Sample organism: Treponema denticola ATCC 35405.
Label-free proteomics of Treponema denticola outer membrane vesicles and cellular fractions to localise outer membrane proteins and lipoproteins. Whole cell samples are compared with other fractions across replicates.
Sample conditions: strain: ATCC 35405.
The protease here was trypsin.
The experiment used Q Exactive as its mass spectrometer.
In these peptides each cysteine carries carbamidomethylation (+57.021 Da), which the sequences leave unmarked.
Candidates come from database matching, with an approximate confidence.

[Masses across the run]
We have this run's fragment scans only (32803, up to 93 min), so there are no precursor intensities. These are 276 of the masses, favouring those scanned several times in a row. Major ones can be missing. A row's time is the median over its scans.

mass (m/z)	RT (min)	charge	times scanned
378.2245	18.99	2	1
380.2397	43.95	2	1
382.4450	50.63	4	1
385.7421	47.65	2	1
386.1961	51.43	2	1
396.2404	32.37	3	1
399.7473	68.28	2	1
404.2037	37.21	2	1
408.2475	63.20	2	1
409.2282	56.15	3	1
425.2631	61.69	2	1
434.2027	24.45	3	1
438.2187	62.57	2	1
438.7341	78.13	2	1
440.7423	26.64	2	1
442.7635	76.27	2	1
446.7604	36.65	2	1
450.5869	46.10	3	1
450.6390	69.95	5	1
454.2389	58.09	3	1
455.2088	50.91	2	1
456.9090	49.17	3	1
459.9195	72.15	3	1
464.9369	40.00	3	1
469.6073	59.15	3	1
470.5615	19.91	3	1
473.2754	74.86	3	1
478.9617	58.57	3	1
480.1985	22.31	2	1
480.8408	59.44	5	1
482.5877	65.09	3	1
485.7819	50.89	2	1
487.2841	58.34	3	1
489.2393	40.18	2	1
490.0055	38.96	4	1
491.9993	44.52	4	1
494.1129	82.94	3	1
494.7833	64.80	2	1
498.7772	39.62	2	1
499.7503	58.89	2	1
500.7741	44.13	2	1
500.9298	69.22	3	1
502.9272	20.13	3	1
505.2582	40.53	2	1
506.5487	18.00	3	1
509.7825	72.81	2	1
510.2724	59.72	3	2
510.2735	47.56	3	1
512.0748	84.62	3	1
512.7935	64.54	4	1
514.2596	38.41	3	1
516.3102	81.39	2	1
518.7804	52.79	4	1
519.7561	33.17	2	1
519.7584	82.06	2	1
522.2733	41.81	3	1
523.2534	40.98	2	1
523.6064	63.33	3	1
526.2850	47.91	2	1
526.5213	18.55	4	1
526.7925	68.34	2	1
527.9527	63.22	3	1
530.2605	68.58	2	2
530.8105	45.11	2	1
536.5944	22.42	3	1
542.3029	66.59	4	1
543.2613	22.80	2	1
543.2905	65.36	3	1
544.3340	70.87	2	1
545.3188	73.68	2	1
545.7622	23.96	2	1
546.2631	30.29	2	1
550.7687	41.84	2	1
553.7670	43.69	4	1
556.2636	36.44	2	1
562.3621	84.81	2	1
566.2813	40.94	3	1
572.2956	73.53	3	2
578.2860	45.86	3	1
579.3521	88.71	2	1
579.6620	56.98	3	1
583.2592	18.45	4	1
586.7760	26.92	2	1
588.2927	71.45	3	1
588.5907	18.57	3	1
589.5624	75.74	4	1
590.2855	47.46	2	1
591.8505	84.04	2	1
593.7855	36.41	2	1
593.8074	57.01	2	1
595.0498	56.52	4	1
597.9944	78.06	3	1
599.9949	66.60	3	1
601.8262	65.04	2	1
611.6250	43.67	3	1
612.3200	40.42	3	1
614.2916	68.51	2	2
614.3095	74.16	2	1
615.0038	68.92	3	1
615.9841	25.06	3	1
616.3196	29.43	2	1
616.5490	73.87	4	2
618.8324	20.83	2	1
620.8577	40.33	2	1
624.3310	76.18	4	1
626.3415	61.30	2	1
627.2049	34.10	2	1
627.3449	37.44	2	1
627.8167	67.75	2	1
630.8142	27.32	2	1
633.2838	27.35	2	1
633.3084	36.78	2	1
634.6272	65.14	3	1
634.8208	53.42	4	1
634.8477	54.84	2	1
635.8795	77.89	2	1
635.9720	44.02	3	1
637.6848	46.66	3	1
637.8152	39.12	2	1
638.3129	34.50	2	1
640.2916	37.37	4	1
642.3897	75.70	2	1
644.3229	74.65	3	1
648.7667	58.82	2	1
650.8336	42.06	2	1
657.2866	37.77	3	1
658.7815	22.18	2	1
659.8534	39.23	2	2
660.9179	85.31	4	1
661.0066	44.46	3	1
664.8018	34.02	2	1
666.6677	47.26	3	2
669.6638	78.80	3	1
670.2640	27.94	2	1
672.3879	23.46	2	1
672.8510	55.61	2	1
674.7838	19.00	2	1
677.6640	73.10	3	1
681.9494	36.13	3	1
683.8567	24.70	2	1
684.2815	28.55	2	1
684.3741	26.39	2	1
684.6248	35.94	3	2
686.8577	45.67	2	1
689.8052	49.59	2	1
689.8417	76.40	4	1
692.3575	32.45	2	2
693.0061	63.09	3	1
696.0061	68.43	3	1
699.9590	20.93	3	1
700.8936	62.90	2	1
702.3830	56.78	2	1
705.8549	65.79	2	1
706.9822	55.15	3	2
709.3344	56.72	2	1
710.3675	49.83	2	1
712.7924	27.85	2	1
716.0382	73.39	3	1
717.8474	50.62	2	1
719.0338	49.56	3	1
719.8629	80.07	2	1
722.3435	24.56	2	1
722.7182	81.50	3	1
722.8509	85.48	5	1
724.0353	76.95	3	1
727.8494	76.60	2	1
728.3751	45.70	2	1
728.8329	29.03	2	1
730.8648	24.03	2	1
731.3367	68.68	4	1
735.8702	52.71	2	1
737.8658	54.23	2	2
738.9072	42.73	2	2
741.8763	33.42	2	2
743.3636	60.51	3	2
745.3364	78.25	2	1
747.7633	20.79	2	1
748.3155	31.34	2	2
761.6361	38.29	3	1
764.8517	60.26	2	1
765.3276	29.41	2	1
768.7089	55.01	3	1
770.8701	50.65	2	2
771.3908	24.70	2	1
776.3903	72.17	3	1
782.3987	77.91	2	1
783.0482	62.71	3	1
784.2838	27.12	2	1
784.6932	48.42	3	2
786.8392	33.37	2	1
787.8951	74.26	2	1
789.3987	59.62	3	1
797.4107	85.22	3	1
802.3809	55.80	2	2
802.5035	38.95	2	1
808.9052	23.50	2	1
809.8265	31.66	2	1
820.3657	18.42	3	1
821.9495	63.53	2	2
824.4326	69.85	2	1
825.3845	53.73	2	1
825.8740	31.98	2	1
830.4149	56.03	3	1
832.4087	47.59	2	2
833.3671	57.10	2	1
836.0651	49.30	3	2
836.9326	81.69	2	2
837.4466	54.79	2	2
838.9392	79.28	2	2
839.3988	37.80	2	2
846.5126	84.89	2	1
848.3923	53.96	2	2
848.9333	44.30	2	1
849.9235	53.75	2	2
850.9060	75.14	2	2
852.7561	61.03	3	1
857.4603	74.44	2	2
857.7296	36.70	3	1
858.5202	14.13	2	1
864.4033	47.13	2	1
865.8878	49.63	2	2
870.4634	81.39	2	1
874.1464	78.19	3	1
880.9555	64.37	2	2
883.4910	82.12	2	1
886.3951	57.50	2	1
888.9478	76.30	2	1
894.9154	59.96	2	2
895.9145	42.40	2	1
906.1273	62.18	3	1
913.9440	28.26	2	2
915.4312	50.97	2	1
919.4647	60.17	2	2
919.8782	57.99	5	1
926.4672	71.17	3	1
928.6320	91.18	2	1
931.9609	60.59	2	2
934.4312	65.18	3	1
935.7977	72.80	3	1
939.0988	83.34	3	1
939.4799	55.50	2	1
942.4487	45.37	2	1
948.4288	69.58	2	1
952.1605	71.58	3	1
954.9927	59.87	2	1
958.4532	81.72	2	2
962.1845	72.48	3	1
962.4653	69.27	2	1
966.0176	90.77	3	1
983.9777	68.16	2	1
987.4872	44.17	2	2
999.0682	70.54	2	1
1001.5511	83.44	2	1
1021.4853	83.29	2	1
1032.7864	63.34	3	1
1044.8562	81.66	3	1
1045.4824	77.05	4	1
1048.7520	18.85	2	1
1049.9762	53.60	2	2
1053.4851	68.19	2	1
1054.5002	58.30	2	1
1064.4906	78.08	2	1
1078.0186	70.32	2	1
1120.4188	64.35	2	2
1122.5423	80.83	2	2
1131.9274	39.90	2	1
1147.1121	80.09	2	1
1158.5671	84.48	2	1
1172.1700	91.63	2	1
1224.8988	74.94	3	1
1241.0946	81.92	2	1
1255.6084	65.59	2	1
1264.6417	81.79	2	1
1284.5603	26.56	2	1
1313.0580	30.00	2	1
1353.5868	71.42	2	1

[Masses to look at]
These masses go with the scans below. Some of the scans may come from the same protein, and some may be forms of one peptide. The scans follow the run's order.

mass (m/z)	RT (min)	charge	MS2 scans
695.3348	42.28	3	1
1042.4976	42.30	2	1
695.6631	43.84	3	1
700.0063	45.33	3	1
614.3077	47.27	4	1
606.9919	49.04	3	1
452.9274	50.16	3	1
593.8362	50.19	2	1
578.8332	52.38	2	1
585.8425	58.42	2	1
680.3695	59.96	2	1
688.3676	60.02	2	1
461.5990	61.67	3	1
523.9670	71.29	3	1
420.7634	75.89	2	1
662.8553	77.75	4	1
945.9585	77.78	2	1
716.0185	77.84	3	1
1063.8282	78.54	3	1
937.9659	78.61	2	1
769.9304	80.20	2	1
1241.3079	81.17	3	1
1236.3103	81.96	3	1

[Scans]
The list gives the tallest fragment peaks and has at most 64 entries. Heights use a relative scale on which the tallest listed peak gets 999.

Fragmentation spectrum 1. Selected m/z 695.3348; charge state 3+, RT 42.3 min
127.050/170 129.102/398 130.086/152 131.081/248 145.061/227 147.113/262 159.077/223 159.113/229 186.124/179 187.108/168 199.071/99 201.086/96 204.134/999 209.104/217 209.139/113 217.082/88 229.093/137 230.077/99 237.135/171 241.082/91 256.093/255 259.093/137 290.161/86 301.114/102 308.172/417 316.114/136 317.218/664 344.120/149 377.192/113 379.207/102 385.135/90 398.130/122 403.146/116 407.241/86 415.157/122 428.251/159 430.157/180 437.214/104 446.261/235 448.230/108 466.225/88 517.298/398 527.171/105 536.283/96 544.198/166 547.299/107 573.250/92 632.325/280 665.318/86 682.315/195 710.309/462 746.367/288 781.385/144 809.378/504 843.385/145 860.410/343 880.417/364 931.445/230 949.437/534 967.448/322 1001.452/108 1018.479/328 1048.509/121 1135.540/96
Labelled peaks: b2-H2O 127.050 | y1-H2O 129.102 | y1-NH3 130.086 | AS-CO internal 131.081 | b2 145.061 | y1 147.113 | AS internal 159.077 | y3++ 159.113 | y2-H2O 186.124 | y2-NH3 187.108 | SE-H2O internal 199.071 | AE internal 201.086 | y2 204.134 | AH internal 209.104 | HV-CO internal 209.139 | SE internal 217.082 | NN internal 229.093 | ND internal 230.077 | HV internal 237.135 | EE-H2O internal 241.082 | b3-H2O 256.093 | EE internal 259.093 | NDA internal 301.114 | VAH internal 308.172 | DAE internal 316.114 | y3 317.218 | NND internal 344.120 | AHVA internal 379.207 | b4-H2O 385.135 | b4 403.146 | VAHV internal 407.241 | ANND internal 415.157 | y4-H2O 428.251 | NDAE internal 430.157 | EVAH internal 437.214 | y4 446.261 | y9++ 466.225 | y5 517.298 | b6 573.250 | y6 632.325 | a7 682.315 | b7 710.309 | y7 746.367 | a8 781.385 | b8 809.378 | y8-NH3 843.385 | y8 860.410 | b9 880.417 | y9 931.445 | b10-H2O 949.437 | b10 967.448 | y10-NH3 1001.452 | y10 1018.479 | b11-H2O 1048.509 | b12-H2O 1135.540
Potential peptides: {"GSEEVAHVASVSANNDAEIGK": "near certain, 99%"}
Protein: Chaperonin GroEL (groEL, Q73NH7)

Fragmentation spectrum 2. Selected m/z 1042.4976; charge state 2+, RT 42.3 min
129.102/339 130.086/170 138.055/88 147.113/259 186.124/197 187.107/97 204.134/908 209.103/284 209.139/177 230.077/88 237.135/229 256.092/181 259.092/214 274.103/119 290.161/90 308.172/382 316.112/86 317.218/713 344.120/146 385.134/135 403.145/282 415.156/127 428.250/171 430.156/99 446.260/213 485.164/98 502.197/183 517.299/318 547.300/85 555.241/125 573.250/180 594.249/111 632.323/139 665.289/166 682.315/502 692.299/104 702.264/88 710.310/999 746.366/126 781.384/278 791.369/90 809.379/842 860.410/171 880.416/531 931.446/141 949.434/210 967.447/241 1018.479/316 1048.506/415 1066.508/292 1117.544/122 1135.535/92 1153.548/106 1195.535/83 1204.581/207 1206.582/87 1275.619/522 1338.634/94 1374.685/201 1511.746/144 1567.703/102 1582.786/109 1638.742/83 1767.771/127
Same neutral mass as scan 1, at another charge and at about the same time. The peaks in common include scan 1's y3, y4, y5, y6, y7, y8, y9 and y10.
Labelled peaks: y1-H2O 129.102 | y1-NH3 130.086 | y1 147.113 | y2-H2O 186.124 | y2-NH3 187.107 | y2 204.134 | AH internal 209.103 | HV-CO internal 209.139 | ND internal 230.077 | HV internal 237.135 | b3-H2O 256.092 | EE internal 259.092 | b3 274.103 | VAH internal 308.172 | DAE internal 316.112 | y3 317.218 | NND internal 344.120 | b4-H2O 385.134 | b4 403.145 | ANND internal 415.156 | y4-H2O 428.250 | NDAE internal 430.156 | y4 446.260 | y5 517.299 | b6-H2O 555.241 | b6 573.250 | y6 632.323 | a7 682.315 | b7-H2O 692.299 | b7 710.310 | y7 746.366 | a8 781.384 | b8-H2O 791.369 | b8 809.379 | y8 860.410 | b9 880.416 | y9 931.446 | b10-H2O 949.434 | b10 967.447 | y10 1018.479 | b11-H2O 1048.506 | b11 1066.508 | y11 1117.544 | b12-H2O 1135.535 | b12 1153.548 | y12 1204.581 | b13-H2O 1206.582 | y13 1275.619 | b14 1338.634 | y14 1374.685 | y15 1511.746 | b16 1567.703 | y16 1582.786 | b17 1638.742 | b18 1767.771
Potential peptides: {"GSEEVAHVASVSANNDAEIGK": "near certain, 99%"}
Protein: Chaperonin GroEL (groEL, Q73NH7)

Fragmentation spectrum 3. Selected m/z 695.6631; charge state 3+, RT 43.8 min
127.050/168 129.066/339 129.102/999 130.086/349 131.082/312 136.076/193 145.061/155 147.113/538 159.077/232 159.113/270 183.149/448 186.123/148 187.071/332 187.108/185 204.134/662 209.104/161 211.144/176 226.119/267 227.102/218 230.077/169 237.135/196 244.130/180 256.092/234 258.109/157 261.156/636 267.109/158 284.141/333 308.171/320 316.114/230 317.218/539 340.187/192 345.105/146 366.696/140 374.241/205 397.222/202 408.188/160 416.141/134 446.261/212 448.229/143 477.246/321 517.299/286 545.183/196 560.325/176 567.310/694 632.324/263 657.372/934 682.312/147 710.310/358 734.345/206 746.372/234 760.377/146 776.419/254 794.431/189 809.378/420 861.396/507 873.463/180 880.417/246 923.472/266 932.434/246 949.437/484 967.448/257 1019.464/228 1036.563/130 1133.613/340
Relative to scan 1, the neutral mass is about 0.98 Da heavier. The peaks in common include that scan's y1, y2, y3, y3++, y4, y5, y6 and y7. Moved by the same mass: that scan's y8 to 861.396, y9 to 932.434, y10 to 1019.464.
Labelled peaks: b2-H2O 127.050 | y1-H2O 129.102 | y1-NH3 130.086 | b2 145.061 | y1 147.113 | y3++ 159.113 | y2-H2O 186.123 | y2-NH3 187.108 | y2 204.134 | b3-H2O 256.092 | VAH internal 308.171 | DAE internal 316.114 | y3 317.218 | N(+0.98)ND internal 345.105 | AN(+0.98)ND internal 416.141 | y4 446.261 | y5 517.299 | y6 632.324 | a7 682.312 | b7 710.310 | y7 746.372 | b8 809.378 | y8 861.396 | b9 880.417 | y9 932.434 | b10-H2O 949.437 | b10 967.448 | y10 1019.464
Potential peptides: {"GSEEVAHVASVSAN(+0.98)NDAEIGK": "very likely, 90%", "GSEEVAHVASVSANN(+0.98)DAEIGK": "long shot, 10%"}
The fragments leave the site open.
Protein: Chaperonin GroEL (groEL, Q73NH7)

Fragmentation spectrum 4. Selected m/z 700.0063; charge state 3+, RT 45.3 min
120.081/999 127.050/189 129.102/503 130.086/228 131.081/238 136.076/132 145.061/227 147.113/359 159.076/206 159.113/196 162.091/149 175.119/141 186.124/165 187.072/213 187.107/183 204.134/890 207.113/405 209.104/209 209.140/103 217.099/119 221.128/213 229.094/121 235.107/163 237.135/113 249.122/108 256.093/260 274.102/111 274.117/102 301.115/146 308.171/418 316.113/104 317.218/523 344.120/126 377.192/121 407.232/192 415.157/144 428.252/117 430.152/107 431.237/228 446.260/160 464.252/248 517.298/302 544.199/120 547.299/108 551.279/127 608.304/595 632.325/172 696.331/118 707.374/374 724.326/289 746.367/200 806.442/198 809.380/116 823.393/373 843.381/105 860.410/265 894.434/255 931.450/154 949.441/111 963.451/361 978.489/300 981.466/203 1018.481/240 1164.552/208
Relative to scan 1, this peptide measures about 14.01 Da heavier. The peaks in common include that scan's y3++, y4, y5, y6, y7, y8, y9 and y10. Shifted by that mass: that scan's b7 to 724.326, b8 to 823.393, b9 to 894.434, b10 to 981.466.
Labelled peaks: b2-H2O 127.050 | y1-H2O 129.102 | y1-NH3 130.086 | AS-CO internal 131.081 | b2 145.061 | y1 147.113 | AS internal 159.076 | y3++ 159.113 | y2-H2O 186.124 | DA internal 187.072 | y2-NH3 187.107 | y2 204.134 | AH internal 209.104 | HV-CO internal 209.140 | NN internal 229.094 | HV internal 237.135 | b3-H2O 256.093 | b3 274.102 | NDA internal 301.115 | VAH internal 308.171 | DAE internal 316.113 | y3 317.218 | NND internal 344.120 | ANND internal 415.157 | y4-H2O 428.252 | y4 446.260 | y5 517.298 | y6 632.325 | a7 696.331 | b7 724.326 | y7 746.367 | b8 823.393 | y8-NH3 843.381 | y8 860.410 | b9 894.434 | y9 931.450 | b10-H2O 963.451 | b10 981.466 | y10 1018.481
Potential peptides: {"GSEE(+14.02)VAHVASVSANNDAEIGK": "very likely, 85%"}
Protein: Chaperonin GroEL (groEL, Q73NH7)

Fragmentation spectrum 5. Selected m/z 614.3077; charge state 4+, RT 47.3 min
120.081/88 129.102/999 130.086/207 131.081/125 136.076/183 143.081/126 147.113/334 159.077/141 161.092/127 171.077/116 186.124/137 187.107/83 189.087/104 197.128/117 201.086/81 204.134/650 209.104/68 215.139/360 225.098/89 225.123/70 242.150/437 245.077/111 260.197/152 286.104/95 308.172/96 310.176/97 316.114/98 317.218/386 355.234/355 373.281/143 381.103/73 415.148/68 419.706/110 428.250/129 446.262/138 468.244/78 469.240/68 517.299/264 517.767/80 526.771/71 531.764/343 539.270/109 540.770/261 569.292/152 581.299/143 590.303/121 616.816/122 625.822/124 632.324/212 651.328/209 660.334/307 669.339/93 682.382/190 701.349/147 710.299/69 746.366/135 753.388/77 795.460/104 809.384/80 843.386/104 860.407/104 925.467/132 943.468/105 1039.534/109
Compared with scan 1, this peptide measures about 370.22 Da heavier. The peaks in common include that scan's y1, y2, y3, y4, y5, y6, y7 and y8. Shifted by that mass: that scan's b6 to 943.468 (b9 here).
Labelled peaks: y1-H2O 129.102 | y1-NH3 130.086 | AS-CO internal 131.081 | y1 147.113 | AS internal 159.077 | y2-H2O 186.124 | y2-NH3 187.107 | AE internal 201.086 | y2 204.134 | AH internal 209.104 | a2 215.139 | b2-H2O 225.123 | VAH internal 308.172 | DAE internal 316.114 | y3 317.218 | b4 428.250 | y4 446.262 | y5 517.299 | b10-H2O++ 531.764 | b10++ 540.770 | b11-H2O++ 581.299 | b11++ 590.303 | b12-H2O++ 616.816 | b12++ 625.822 | y6 632.324 | b13-H2O++ 660.334 | b13++ 669.339 | y7 746.366 | b15-H2O++ 753.388 | y8-NH3 843.386 | y8 860.407 | b9-H2O 925.467 | b9 943.468
Potential peptides: {"EIKGSEEVAHVASVSANNDAEIGK": "near certain, 99%"}
Protein: Chaperonin GroEL (groEL, Q73NH7)

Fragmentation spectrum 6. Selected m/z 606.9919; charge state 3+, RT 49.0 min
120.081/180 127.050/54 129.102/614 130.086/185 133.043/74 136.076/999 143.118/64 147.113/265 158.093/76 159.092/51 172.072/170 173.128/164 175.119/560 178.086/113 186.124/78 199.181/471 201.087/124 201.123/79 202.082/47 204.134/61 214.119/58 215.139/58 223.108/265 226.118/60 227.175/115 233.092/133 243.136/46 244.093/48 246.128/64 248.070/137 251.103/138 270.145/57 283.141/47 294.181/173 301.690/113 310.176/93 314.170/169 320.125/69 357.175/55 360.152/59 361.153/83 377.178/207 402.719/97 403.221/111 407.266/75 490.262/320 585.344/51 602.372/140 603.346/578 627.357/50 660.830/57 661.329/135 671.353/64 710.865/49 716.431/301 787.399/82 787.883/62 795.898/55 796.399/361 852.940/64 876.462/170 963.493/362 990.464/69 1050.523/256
Labelled peaks: y1-H2O 129.102 | y1-NH3 130.086 | y1 147.113 | a2 173.128 | y2-H2O 186.124 | b2 201.123 | y2 204.134 | y8++ 402.719 | y8-NH3 787.399
Potential peptides: {"SIKIDKDNTMIIDGAGK": "very likely, 90%"}
Protein: Chaperonin GroEL (groEL, Q73NH7)

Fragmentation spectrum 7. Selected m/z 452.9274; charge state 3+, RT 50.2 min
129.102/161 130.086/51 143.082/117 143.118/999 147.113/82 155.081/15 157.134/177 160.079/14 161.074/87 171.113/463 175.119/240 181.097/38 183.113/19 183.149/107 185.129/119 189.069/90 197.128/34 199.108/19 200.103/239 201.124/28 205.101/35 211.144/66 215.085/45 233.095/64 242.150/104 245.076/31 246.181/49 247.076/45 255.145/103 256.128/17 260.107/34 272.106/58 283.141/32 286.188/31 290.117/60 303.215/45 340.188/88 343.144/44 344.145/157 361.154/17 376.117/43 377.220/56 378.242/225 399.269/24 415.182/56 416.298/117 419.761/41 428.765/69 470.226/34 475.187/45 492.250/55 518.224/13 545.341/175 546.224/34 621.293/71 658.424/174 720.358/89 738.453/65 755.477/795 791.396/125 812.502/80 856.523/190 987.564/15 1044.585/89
Labelled peaks: AA internal 143.082 | a2 143.118 | GM-CO internal 161.074 | b2 171.113 | y1 175.119 | TP-H2O internal 181.097 | PL-CO internal 183.149 | GM internal 189.069 | TP internal 199.108 | AAG internal 200.103 | MT-CO internal 205.101 | PL internal 211.144 | MT-H2O internal 215.085 | MT internal 233.095 | b3 242.150 | AGM internal 260.107 | GMT-H2O internal 272.106 | y2-NH3 286.188 | GMT internal 290.117 | y2 303.215 | PLE internal 340.188 | AGMT internal 361.154 | y6++ 378.242 | y3-NH3 399.269 | y3 416.298 | y7-H2O++ 419.761 | y7++ 428.765 | y4 545.341 | y5 658.424 | y6-NH3 738.453 | y6 755.477 | y7 856.523 | y8 987.564 | y9 1044.585
Potential peptides: {"AVAAGMTPLELKR": "near certain, 99%"}
Protein: Chaperonin GroEL (groEL, Q73NH7)

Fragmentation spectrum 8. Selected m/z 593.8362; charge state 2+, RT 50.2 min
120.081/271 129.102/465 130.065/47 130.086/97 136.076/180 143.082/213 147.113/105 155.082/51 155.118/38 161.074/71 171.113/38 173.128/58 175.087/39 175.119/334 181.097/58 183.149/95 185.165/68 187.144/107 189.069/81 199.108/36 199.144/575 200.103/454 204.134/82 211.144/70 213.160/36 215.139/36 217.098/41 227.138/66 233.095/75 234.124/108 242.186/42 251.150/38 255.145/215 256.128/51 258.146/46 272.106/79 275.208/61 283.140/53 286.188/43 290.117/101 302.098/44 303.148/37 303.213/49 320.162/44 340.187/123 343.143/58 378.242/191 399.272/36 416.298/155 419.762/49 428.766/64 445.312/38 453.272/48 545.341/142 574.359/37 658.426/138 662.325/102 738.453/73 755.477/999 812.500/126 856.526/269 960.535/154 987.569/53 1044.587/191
Compared with scan 7, this peptide measures about 170.10 Da lighter. Shared peaks include that scan's y4, y5, y6, y6++, y7, y7++, y8 and y9.
Labelled peaks: b2 143.082 | GM-CO internal 161.074 | TP-CO internal 171.113 | y1 175.119 | TP-H2O internal 181.097 | PL-CO internal 183.149 | GM internal 189.069 | TP internal 199.108 | b3 200.103 | PL internal 211.144 | MT internal 233.095 | LK internal 242.186 | GMT-H2O internal 272.106 | y2-NH3 286.188 | GMT internal 290.117 | y2 303.213 | PLE internal 340.187 | y6++ 378.242 | y3-NH3 399.272 | y3 416.298 | y7-H2O++ 419.762 | y7++ 428.766 | PLEL internal 453.272 | y4 545.341 | y5 658.426 | y6-NH3 738.453 | y6 755.477 | y7 856.526 | y8 987.569 | y9 1044.587
Potential peptides: {"AAGMTPLELKR": "near certain, 99%"}
Protein: Chaperonin GroEL (groEL, Q73NH7)

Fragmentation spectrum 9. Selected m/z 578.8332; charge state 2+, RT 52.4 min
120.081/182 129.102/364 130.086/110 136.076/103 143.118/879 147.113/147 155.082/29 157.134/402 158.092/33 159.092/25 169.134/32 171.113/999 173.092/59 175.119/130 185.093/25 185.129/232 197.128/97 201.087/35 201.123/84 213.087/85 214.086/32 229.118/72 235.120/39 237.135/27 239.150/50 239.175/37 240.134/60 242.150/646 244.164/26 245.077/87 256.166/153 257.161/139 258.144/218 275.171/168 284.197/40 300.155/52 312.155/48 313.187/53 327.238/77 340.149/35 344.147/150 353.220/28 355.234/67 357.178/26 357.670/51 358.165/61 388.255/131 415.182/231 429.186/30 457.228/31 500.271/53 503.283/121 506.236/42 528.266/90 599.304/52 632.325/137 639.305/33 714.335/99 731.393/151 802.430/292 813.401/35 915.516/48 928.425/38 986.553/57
Labelled peaks: y1-H2O 129.102 | y1-NH3 130.086 | a2 143.118 | y1 147.113 | AI-CO internal 157.134 | b2 171.113 | AI internal 185.129 | VE-CO internal 201.123 | VE internal 229.118 | b3 242.150 | ED internal 245.077 | AIA internal 256.166 | y2-H2O 257.161 | y2-NH3 258.144 | y2 275.171 | VAI internal 284.197 | AVE internal 300.155 | a4 327.238 | VED internal 344.147 | b4 355.234 | DIQ internal 357.178 | y3 388.255 | AVED internal 415.182 | VEDI internal 457.228 | y4 503.283 | y5 632.325 | y6 731.393 | y7 802.430 | y8 915.516 | y9 986.553
Potential peptides: {"AVAIAVEDIQK": "near certain, 99%"}
Protein: Chaperonin GroEL (groEL, Q73NH7)

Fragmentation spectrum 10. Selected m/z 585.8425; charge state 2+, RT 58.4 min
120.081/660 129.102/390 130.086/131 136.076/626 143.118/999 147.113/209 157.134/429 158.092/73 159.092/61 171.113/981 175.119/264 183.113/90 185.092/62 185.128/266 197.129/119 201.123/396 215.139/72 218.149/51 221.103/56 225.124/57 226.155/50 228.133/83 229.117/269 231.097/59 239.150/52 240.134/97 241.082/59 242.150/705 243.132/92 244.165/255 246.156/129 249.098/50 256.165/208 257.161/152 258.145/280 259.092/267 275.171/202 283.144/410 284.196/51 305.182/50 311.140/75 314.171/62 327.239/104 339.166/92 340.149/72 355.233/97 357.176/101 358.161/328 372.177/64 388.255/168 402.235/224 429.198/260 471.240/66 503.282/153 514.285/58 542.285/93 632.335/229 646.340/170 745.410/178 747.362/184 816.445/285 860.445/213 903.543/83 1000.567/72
Compared with scan 9, this peptide measures about 14.02 Da heavier. Recurring here: scan 9's b2, b3, b4, y1, y2, y3 and y4. Shifted by that mass: scan 9's y5 to 646.340, y6 to 745.410, y7 to 816.445, y9 to 1000.567.
Labelled peaks: y1-H2O 129.102 | y1-NH3 130.086 | a2 143.118 | y1 147.113 | b2 171.113 | b3 242.150 | AIA internal 256.165 | y2-H2O 257.161 | y2-NH3 258.145 | y2 275.171 | VAI internal 284.196 | AVE(+14.02) internal 314.171 | a4 327.239 | VE(+14.02)D-H2O internal 340.149 | b4 355.233 | DIQ internal 357.176 | VE(+14.02)D internal 358.161 | E(+14.02)DI internal 372.177 | y3 388.255 | AVE(+14.02)D internal 429.198 | y4 503.282 | y5 646.340 | y6 745.410 | y7 816.445 | y9 1000.567
Potential peptides: {"AVAIAVE(+14.02)DIQK": "very likely, 90%"}
Protein: Chaperonin GroEL (groEL, Q73NH7)

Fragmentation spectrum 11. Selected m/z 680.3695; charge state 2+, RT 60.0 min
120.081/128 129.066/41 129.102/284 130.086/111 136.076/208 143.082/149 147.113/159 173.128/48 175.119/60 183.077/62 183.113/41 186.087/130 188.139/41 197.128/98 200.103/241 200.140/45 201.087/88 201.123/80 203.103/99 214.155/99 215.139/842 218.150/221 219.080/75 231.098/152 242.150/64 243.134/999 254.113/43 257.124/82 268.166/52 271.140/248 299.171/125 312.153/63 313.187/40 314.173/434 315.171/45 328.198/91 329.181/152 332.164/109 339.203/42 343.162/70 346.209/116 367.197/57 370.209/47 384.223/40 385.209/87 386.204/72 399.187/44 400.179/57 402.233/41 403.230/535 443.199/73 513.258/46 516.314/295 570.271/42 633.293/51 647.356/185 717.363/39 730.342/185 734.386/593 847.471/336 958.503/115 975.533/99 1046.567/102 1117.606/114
Labelled peaks: y1-H2O 129.102 | y1-NH3 130.086 | AA internal 143.082 | y1 147.113 | EA-H2O internal 183.077 | GQ internal 186.087 | AQ internal 200.103 | y2-H2O 200.140 | EA internal 201.087 | y2-NH3 201.123 | QI-CO internal 214.155 | a2 215.139 | y2 218.150 | SM internal 219.080 | QI internal 242.150 | b2 243.134 | GQA internal 257.124 | AAQ internal 271.140 | LGQ internal 299.171 | AQI internal 313.187 | b3 314.173 | y3-H2O 328.198 | y3-NH3 329.181 | ISM internal 332.164 | y3 346.209 | b4-H2O 367.197 | LGQA internal 370.209 | AAQI internal 384.223 | b4 385.209 | y4-NH3 386.204 | y4 403.230 | y5 516.314 | y6 647.356 | y7-NH3 717.363 | y7 734.386 | y8 847.471 | y9-NH3 958.503 | y9 975.533 | y10 1046.567 | y11 1117.606
Potential peptides: {"LEAAQISMLGQAK": "near certain, 99%"}
Protein: Chaperonin GroEL (groEL, Q73NH7)

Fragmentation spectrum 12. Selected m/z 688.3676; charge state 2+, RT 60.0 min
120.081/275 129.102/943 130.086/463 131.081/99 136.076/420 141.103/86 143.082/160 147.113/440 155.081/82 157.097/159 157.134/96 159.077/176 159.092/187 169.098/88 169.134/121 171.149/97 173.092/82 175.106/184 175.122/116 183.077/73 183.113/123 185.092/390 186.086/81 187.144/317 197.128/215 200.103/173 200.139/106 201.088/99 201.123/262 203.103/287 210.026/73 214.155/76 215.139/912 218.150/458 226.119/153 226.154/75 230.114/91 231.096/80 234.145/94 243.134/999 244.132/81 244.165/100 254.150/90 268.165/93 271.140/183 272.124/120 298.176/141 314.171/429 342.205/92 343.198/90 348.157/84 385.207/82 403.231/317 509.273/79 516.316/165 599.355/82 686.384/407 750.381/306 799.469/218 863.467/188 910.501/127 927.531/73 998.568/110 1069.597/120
Against scan 11, this peptide measures about 16.00 Da heavier. Shared peaks include scan 11's b2, b3, b4, y1, y2, y4 and y5. Shifted by that mass: that scan's y7 to 750.381, y8 to 863.467.
Labelled peaks: y1-H2O 129.102 | y1-NH3 130.086 | y1 147.113 | y2-H2O 200.139 | y2-NH3 201.123 | a2 215.139 | y2 218.150 | b2 243.134 | AAQ internal 271.140 | EAA internal 272.124 | b3 314.171 | ISM(+15.99) internal 348.157 | b4 385.207 | y4 403.231 | y5 516.316 | y6-CH4SO 599.355 | y7-CH4SO 686.384 | y7 750.381 | y8-CH4SO 799.469 | y8 863.467 | y9-CH4SO 927.531 | y10-CH4SO 998.568 | y11-CH4SO 1069.597
Potential peptides: {"LEAAQISM(+15.99)LGQAK": "near certain, 99%"}
Protein: Chaperonin GroEL (groEL, Q73NH7)

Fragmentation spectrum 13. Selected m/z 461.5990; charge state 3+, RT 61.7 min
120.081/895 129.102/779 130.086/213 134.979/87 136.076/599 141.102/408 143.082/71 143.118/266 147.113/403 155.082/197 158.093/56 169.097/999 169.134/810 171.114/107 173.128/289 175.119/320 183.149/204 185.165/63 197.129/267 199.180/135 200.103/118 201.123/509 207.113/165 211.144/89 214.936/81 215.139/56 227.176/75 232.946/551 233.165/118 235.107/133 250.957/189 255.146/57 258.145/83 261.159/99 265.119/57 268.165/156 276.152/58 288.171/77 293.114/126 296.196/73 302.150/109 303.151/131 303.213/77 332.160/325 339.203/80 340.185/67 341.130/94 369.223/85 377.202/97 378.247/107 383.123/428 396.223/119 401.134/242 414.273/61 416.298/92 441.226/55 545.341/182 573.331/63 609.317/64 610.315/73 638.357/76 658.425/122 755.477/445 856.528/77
Compared with scan 7, the neutral mass is about 26.01 Da heavier. Shared peaks include that scan's y1, y2, y3, y4, y5, y6, y6++ and y7. Moved by the same mass: that scan's b2 to 197.129, b3 to 268.165.
Labelled peaks: y1-NH3 158.093 | a2 169.134 | y1 175.119 | b2 197.129 | AAG internal 200.103 | b3 268.165 | y2 303.213 | b4 339.203 | PLE internal 340.185 | y6++ 378.247 | b5 396.223 | y3 416.298 | y4 545.341 | y5 658.425 | y6 755.477 | y7 856.528
Potential peptides: {"(+26.02)-AVAAGMTPLELKR": "very likely, 85%"}
Protein: Chaperonin GroEL (groEL, Q73NH7)

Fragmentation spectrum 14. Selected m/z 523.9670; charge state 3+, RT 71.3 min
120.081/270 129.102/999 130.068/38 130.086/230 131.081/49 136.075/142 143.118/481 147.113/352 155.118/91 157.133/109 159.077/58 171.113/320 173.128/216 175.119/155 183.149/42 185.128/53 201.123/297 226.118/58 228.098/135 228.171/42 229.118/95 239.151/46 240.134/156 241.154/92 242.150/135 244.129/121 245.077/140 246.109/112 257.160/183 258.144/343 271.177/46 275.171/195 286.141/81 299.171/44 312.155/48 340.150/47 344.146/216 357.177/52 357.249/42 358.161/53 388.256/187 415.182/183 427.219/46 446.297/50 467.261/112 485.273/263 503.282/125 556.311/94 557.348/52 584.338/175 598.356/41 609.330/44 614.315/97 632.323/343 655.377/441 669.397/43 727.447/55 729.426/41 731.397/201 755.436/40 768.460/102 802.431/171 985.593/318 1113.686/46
Against scan 9, this peptide measures about 413.23 Da heavier. The peaks in common include scan 9's y1, y2, y3, y4, y5, y6 and y7. Shifted by that mass: that scan's b2 to 584.338 (b6 here), b3 to 655.377 (b7 here), b4 to 768.460 (b8 here).
Labelled peaks: y1-H2O 129.102 | y1-NH3 130.086 | a2 143.118 | y1 147.113 | AI-CO internal 157.133 | b2 171.113 | AI internal 185.128 | ID-CO internal 201.123 | ID internal 229.118 | IQ internal 242.150 | DK internal 244.129 | ED internal 245.077 | y2-H2O 257.160 | a3 258.144 | y2 275.171 | b3 286.141 | EDI-H2O internal 340.150 | VED internal 344.146 | DIQ internal 357.177 | EDI internal 358.161 | y3 388.256 | AVED internal 415.182 | b5-H2O 467.261 | b5 485.273 | y4 503.282 | b6 584.338 | y5-H2O 614.315 | y5 632.323 | b7 655.377 | y6 731.397 | b8 768.460 | y7 802.431
Potential peptides: {"GIDKAVAIAVEDIQK": "near certain, 99%"}
Protein: Chaperonin GroEL (groEL, Q73NH7)

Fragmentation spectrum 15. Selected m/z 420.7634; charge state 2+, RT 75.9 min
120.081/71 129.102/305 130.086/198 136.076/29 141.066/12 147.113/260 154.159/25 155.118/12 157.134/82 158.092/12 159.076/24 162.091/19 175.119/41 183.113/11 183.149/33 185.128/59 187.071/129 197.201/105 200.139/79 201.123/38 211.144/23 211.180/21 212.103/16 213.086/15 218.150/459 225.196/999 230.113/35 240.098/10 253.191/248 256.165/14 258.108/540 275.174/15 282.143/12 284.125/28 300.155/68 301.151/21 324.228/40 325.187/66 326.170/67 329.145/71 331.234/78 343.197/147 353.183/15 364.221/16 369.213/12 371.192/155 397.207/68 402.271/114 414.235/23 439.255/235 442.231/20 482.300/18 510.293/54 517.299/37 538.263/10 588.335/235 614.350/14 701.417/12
Labelled peaks: y1-H2O 129.102 | y1-NH3 130.086 | y1 147.113 | IA-CO internal 157.134 | AD-CO internal 159.076 | IA internal 185.128 | AD internal 187.071 | y2-H2O 200.139 | y2-NH3 201.123 | y2 218.150 | a2 225.196 | b2 253.191 | AIA internal 256.165 | ADA internal 258.108 | IAD internal 300.155 | b3 324.228 | y3 331.234 | IADA internal 371.192 | y4 402.271 | b4 439.255 | a5 482.300 | b5 510.293 | y5 517.299 | y6 588.335 | y7 701.417
Potential peptides: {"(+26.02)-IIADAIAK": "very likely, 90%"}
Protein: Chaperonin GroEL (groEL, Q73NH7)

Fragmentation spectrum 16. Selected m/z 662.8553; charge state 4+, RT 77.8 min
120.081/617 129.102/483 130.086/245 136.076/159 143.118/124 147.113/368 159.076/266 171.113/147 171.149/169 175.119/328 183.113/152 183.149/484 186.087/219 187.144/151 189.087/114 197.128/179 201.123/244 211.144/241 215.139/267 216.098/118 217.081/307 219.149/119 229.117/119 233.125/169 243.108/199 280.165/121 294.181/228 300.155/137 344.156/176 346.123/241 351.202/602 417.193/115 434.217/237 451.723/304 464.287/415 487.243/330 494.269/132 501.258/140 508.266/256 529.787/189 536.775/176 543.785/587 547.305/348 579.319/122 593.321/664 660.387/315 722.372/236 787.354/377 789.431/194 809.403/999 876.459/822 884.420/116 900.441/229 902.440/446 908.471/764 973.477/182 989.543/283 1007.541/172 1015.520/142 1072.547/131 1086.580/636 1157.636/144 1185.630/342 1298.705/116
Labelled peaks: Imm-F 120.081 | y1-H2O 129.102 | y1-NH3 130.086 | AV-CO internal 143.118 | y1 147.113 | TG internal 159.076 | AV internal 171.113 | GQ internal 186.087 | LT-CO internal 187.144 | SE-CO internal 189.087 | LT-H2O internal 197.128 | DI-CO internal 201.123 | LT internal 215.139 | TGG internal 216.098 | SE internal 217.081 | DI internal 229.117 | GGQ internal 243.108 | y2 294.181 | DIA internal 300.155 | TGGQ internal 344.156 | SEE internal 346.123 | y3 351.202 | b7++ 451.723 | y4 464.287 | b8++ 508.266 | b9++ 543.785 | y6 722.372 | y7 809.403 | b7 902.440 | y8 908.471 | y9 1007.541 | b8 1015.520 | a10 1157.636 | b10 1185.630 | b11 1298.705
Potential peptides: {"RKEMLEDIAVLTGGQVVSEELGFK": "near certain, 99%"}
Protein: Chaperonin GroEL (groEL, Q73NH7)

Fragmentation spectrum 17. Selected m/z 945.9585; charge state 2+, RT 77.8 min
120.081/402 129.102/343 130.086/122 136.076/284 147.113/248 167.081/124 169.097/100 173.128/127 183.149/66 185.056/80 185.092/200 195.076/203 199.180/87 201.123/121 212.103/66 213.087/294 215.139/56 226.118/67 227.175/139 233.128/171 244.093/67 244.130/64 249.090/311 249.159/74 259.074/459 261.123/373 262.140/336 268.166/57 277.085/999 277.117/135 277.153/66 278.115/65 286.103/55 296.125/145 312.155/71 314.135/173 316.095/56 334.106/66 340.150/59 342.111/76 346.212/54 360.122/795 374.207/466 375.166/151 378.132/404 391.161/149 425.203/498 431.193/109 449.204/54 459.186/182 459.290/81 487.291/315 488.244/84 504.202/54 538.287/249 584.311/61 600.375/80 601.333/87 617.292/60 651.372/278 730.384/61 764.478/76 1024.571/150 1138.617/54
Labelled peaks: Imm-F 120.081 | y1-H2O 129.102 | y1-NH3 130.086 | Imm-Y 136.076 | y1 147.113 | TV-CO internal 173.128 | IL-CO internal 199.180 | TV internal 201.123 | NP internal 212.103 | b2-CH4SO 213.087 | IL internal 227.175 | PY-CO internal 233.128 | EN internal 244.093 | y2-H2O 244.130 | a2 249.090 | YI-CO internal 249.159 | b2-H2O 259.074 | PY internal 261.123 | y2 262.140 | b2 277.085 | FE internal 277.117 | YI internal 277.153 | b3-CH4SO 314.135 | b3-H2O 360.122 | PYI internal 374.207 | NPY internal 375.166 | b3 378.132 | FEN internal 391.161 | y3 425.203 | b4-H2O 459.186 | PYIL internal 487.291 | y4 538.287 | PYILI internal 600.375 | y5 651.372 | y8 1024.571 | y9 1138.617
Potential peptides: {"M(+15.99)ETVFENPYILIYDK": "very likely, 90%"}
Protein: Chaperonin GroEL (groEL, Q73NH7)

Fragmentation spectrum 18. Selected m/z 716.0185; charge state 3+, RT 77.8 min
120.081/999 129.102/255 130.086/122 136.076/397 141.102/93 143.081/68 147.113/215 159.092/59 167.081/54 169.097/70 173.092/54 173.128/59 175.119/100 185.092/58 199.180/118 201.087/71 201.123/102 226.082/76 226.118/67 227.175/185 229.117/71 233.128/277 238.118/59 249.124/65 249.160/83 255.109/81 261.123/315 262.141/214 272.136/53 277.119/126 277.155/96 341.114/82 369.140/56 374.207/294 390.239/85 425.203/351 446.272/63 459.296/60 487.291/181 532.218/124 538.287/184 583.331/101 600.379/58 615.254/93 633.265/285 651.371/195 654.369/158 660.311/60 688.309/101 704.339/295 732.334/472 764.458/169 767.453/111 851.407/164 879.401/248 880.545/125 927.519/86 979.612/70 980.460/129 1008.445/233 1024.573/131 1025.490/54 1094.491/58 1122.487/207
Relative to scan 17, the neutral mass is about 255.13 Da heavier. Recurring here: that scan's y1, y2, y3, y4, y5 and y8. Shifted by that mass: scan 17's b2 to 532.218 (b4 here), b3 to 633.265 (b5 here).
Labelled peaks: Imm-F 120.081 | y1-H2O 129.102 | y1-NH3 130.086 | Imm-Y 136.076 | y1 147.113 | TV-CO internal 173.128 | IL-CO internal 199.180 | TV internal 201.123 | IL internal 227.175 | PY-CO internal 233.128 | FE-CO internal 249.124 | YI-CO internal 249.160 | b2-NH3 255.109 | PY internal 261.123 | y2 262.141 | b2 272.136 | FE internal 277.119 | YI internal 277.155 | PYI internal 374.207 | YIL internal 390.239 | y3 425.203 | PYIL internal 487.291 | b4 532.218 | y4 538.287 | PYILI internal 600.379 | b5-H2O 615.254 | b5 633.265 | y5 651.371 | a6 704.339 | b6 732.334 | y6 764.458 | a7 851.407 | b7 879.401 | y7 927.519 | b8 1008.445 | y8 1024.573 | a9 1094.491 | b9 1122.487
Potential peptides: {"DRMETVFENPYILIYDK": "very likely, 90%"}
Protein: Chaperonin GroEL (groEL, Q73NH7)

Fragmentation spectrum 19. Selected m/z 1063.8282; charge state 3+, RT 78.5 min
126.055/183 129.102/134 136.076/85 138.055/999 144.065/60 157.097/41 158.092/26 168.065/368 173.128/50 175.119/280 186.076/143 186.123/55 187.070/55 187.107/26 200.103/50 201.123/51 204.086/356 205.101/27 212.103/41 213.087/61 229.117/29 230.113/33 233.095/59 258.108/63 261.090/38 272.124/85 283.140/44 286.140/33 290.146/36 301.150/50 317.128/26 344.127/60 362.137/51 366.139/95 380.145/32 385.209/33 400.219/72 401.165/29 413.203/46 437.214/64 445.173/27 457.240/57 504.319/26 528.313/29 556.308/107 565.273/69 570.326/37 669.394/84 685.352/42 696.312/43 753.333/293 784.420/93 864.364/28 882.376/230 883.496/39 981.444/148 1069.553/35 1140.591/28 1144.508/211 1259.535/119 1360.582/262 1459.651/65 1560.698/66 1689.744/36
Labelled peaks: a2 129.102 | Imm-Y 136.076 | b2 157.097 | y1-NH3 158.092 | TV-CO internal 173.128 | y1 175.119 | GK internal 186.123 | GE internal 187.070 | AQ internal 200.103 | TV internal 201.123 | TM-CO internal 205.101 | QT-H2O internal 212.103 | ID internal 229.117 | QT internal 230.113 | TM internal 233.095 | GEA internal 258.108 | ME internal 261.090 | DGV internal 272.124 | y4++ 283.140 | VGE internal 286.140 | y2 290.146 | GKD internal 301.150 | GMQ internal 317.128 | TME-H2O internal 344.127 | TME internal 362.137 | TDY internal 380.145 | DGVI internal 385.209 | b4 400.219 | DVGE internal 401.165 | y3 437.214 | b5 457.240 | a6 528.313 | b6 556.308 | y4 565.273 | b7 669.394 | b14++ 685.352 | y5 696.312 | y6 753.333 | b8 784.420 | y7-H2O 864.364 | y7 882.376 | b9 883.496 | y8 981.444 | b11 1069.553 | b12 1140.591 | y9 1144.508 | y10 1259.535 | y11 1360.582 | y12 1459.651 | y13 1560.698 | y14 1689.744
Potential peptides: {"VGKDGVIDVGEAQTMETVTDYVEGMQFDR": "near certain, 99%"}
Protein: Chaperonin GroEL (groEL, Q73NH7)

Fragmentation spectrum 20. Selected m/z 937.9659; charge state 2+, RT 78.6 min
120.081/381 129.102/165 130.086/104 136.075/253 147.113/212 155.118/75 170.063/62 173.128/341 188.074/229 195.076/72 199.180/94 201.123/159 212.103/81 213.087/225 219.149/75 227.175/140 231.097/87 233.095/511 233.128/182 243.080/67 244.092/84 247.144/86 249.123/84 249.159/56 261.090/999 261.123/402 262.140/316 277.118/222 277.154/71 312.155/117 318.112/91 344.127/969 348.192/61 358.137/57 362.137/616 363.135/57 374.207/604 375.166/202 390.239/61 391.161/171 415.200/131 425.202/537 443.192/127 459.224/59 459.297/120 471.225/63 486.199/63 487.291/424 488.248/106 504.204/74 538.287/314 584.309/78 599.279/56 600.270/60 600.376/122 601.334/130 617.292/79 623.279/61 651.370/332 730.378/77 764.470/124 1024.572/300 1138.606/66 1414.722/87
Compared with scan 17, the neutral mass is about 15.99 Da lighter. The peaks in common include that scan's y1, y2, y3, y4, y5, y8 and y9. Moved by the same mass: that scan's b3 to 362.137.
Labelled peaks: Imm-F 120.081 | y1-H2O 129.102 | y1-NH3 130.086 | Imm-Y 136.075 | y1 147.113 | TV-CO internal 173.128 | IL-CO internal 199.180 | TV internal 201.123 | NP internal 212.103 | ET-H2O internal 213.087 | VF-CO internal 219.149 | IL internal 227.175 | ET internal 231.097 | a2 233.095 | PY-CO internal 233.128 | b2-H2O 243.080 | EN internal 244.092 | VF internal 247.144 | FE-CO internal 249.123 | YI-CO internal 249.159 | b2 261.090 | PY internal 261.123 | y2 262.140 | FE internal 277.118 | YI internal 277.154 | b3-H2O 344.127 | TVF internal 348.192 | b3 362.137 | PYI internal 374.207 | NPY internal 375.166 | YIL internal 390.239 | FEN internal 391.161 | y3 425.202 | b4-H2O 443.192 | PYIL internal 487.291 | NPYI internal 488.248 | y4 538.287 | PYILI internal 600.376 | y5 651.370 | y8 1024.572 | y9 1138.606 | y11 1414.722
Potential peptides: {"METVFENPYILIYDK": "near certain, 99%"}
Protein: Chaperonin GroEL (groEL, Q73NH7)

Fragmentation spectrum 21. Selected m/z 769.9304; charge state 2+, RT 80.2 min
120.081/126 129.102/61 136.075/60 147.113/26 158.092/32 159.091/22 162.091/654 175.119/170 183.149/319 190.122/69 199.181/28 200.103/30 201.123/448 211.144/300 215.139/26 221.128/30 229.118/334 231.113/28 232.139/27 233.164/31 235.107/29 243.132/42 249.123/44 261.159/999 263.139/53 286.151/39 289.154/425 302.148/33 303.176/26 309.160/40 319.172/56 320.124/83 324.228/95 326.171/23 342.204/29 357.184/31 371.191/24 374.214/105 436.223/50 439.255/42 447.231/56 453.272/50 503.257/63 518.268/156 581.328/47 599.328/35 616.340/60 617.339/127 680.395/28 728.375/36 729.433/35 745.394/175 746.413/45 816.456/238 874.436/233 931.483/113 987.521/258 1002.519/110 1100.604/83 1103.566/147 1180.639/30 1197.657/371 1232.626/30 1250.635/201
Labelled peaks: y1-NH3 158.092 | y1 175.119 | a2 201.123 | b2 229.118 | y2 232.139 | y3-NH3 302.148 | y3 319.172 | LLP internal 324.228 | b3 342.204 | LEQ internal 371.191 | b4 439.255 | y4 447.231 | PLLE internal 453.272 | y5 518.268 | PLLEQ internal 581.328 | y11++ 599.328 | y6 617.339 | PLLEQV internal 680.395 | y7-NH3 728.375 | y7 745.394 | y8 874.436 | y9 987.521 | y10 1100.604 | y11-NH3 1180.639 | y11 1197.657
Potential peptides: {"DLLPLLEQVAQSGR": "near certain, 99%"}
Protein: Chaperonin GroEL (groEL, Q73NH7)

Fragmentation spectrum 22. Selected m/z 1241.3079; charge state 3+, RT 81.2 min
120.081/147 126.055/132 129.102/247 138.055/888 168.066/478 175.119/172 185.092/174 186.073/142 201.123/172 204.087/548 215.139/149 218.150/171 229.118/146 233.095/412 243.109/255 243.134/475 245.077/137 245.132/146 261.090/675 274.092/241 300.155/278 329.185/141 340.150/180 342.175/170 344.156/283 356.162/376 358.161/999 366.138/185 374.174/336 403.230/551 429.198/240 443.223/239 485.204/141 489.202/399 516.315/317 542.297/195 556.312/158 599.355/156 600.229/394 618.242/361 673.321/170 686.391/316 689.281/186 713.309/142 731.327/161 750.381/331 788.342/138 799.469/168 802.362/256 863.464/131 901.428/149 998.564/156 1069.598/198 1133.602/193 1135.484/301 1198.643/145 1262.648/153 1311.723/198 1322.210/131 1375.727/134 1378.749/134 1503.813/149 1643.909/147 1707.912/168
Labelled peaks: Imm-F 120.081 | y1-H2O 129.102 | y2-NH3 201.123 | y2 218.150 | a2 233.095 | GGQ internal 243.109 | b2 261.090 | DIA internal 300.155 | y3-NH3 329.185 | LED-H2O internal 340.150 | GGQV internal 342.175 | TGGQ internal 344.156 | b3-H2O 356.162 | LED internal 358.161 | b3 374.174 | y4 403.230 | EDIA internal 429.198 | b4-H2O 485.204 | MLED internal 489.202 | y5 516.315 | y6-CH4SO 599.355 | b5-H2O 600.229 | b5 618.242 | b6-H2O 713.309 | b6 731.327 | y7 750.381 | y8-CH4SO 799.469 | b7 802.362 | y8 863.464 | b8 901.428 | y10-CH4SO 998.564 | y11-CH4SO 1069.598 | y11 1133.602 | y12-CH4SO 1198.643 | y12 1262.648 | y13-CH4SO 1311.723 | y13 1375.727 | y14 1503.813 | y16-CH4SO 1643.909 | y16 1707.912
Potential peptides: {"EMLEDIAVLTGGQVVSEELGFKLEAAQISM(+15.99)LGQAK picked at isotope +1": "very likely, 90%"}
Protein: Chaperonin GroEL (groEL, Q73NH7)

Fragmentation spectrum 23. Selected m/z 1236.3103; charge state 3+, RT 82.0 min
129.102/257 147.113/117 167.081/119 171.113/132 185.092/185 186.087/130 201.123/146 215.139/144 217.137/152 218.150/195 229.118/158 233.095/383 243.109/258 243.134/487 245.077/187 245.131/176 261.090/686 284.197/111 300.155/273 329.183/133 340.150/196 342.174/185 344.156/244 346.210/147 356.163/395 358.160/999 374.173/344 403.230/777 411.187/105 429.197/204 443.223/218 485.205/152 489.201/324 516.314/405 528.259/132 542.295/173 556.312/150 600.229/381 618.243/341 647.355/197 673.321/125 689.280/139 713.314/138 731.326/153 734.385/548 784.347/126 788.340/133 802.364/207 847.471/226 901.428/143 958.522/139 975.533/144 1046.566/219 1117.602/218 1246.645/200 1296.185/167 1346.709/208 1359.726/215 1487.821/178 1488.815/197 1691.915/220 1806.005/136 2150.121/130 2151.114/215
Labelled peaks: y1-H2O 129.102 | y1 147.113 | AV internal 171.113 | GQ internal 186.087 | y2-NH3 201.123 | LT internal 215.139 | ML-CO internal 217.137 | y2 218.150 | DI internal 229.118 | a2 233.095 | GGQ internal 243.109 | LE internal 243.134 | ED internal 245.077 | ML internal 245.131 | b2 261.090 | IAV internal 284.197 | DIA internal 300.155 | y3-NH3 329.183 | LED-H2O internal 340.150 | GGQV internal 342.174 | TGGQ internal 344.156 | y3 346.210 | b3-H2O 356.163 | LED internal 358.160 | b3 374.173 | y4 403.230 | EDIA internal 429.197 | b4-H2O 485.205 | MLED internal 489.201 | y5 516.314 | b5-H2O 600.229 | b5 618.243 | y6 647.355 | b6-H2O 713.314 | b6 731.326 | y7 734.385 | b7-H2O 784.347 | b7 802.364 | y8 847.471 | b8 901.428 | y18-H2O++ 958.522 | y9 975.533 | y10 1046.566 | y11 1117.602 | y12 1246.645 | y13 1359.726 | y14 1487.821 | y14 13C 1488.815 | y16 1691.915 | y20 2150.121 | y20 13C 2151.114
Potential peptides: {"EMLEDIAVLTGGQVVSEELGFKLEAAQISMLGQAK picked at isotope +2": "likely, 70%", "EMLEDIAVLTGGQ(+0.98)VVSEELGFKLEAAQISMLGQAK picked at isotope +1": "long shot, 25%"}
Either deamidation, or the instrument picked a heavier isotope.
Protein: Chaperonin GroEL (groEL, Q73NH7)

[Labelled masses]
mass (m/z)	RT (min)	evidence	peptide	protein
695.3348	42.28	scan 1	GSEEVAHVASVSANNDAEIGK	groEL
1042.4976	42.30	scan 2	GSEEVAHVASVSANNDAEIGK	groEL
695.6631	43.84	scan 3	GSEEVAHVASVSAN(+0.98)NDAEIGK (site uncertain)	groEL
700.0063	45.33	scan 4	GSEE(+14.02)VAHVASVSANNDAEIGK	groEL
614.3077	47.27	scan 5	EIKGSEEVAHVASVSANNDAEIGK	groEL
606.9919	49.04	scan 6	SIKIDKDNTMIIDGAGK	groEL
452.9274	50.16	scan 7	AVAAGMTPLELKR	groEL
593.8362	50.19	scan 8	AAGMTPLELKR	groEL
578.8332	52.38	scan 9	AVAIAVEDIQK	groEL
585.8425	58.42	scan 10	AVAIAVE(+14.02)DIQK	groEL
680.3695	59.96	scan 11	LEAAQISMLGQAK	groEL
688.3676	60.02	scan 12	LEAAQISM(+15.99)LGQAK	groEL
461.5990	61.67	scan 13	(+26.02)-AVAAGMTPLELKR	groEL
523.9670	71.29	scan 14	GIDKAVAIAVEDIQK	groEL
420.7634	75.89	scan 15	(+26.02)-IIADAIAK	groEL
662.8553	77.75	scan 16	RKEMLEDIAVLTGGQVVSEELGFK	groEL
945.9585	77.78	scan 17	M(+15.99)ETVFENPYILIYDK	groEL
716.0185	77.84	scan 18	DRMETVFENPYILIYDK	groEL
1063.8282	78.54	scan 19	VGKDGVIDVGEAQTMETVTDYVEGMQFDR	groEL
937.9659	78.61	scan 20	METVFENPYILIYDK	groEL
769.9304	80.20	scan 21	DLLPLLEQVAQSGR	groEL
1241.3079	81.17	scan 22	EMLEDIAVLTGGQVVSEELGFKLEAAQISM(+15.99)LGQAK picked at isotope +1	groEL
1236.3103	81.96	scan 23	EMLEDIAVLTGGQVVSEELGFKLEAAQISMLGQAK picked at isotope +2 (uncertain)	groEL

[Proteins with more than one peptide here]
- Scans 1, 2, 3, 4, 5, 6, 7, 8, 9, 10, 11, 12, 13, 14, 15, 16, 17, 18, 19, 20, 21, 22 and 23: 15 peptides of Chaperonin GroEL (groEL, Q73NH7). These scans cover residues 105-132, 136-196, 208-224, 231-244 and 284-337 of its 544 residues.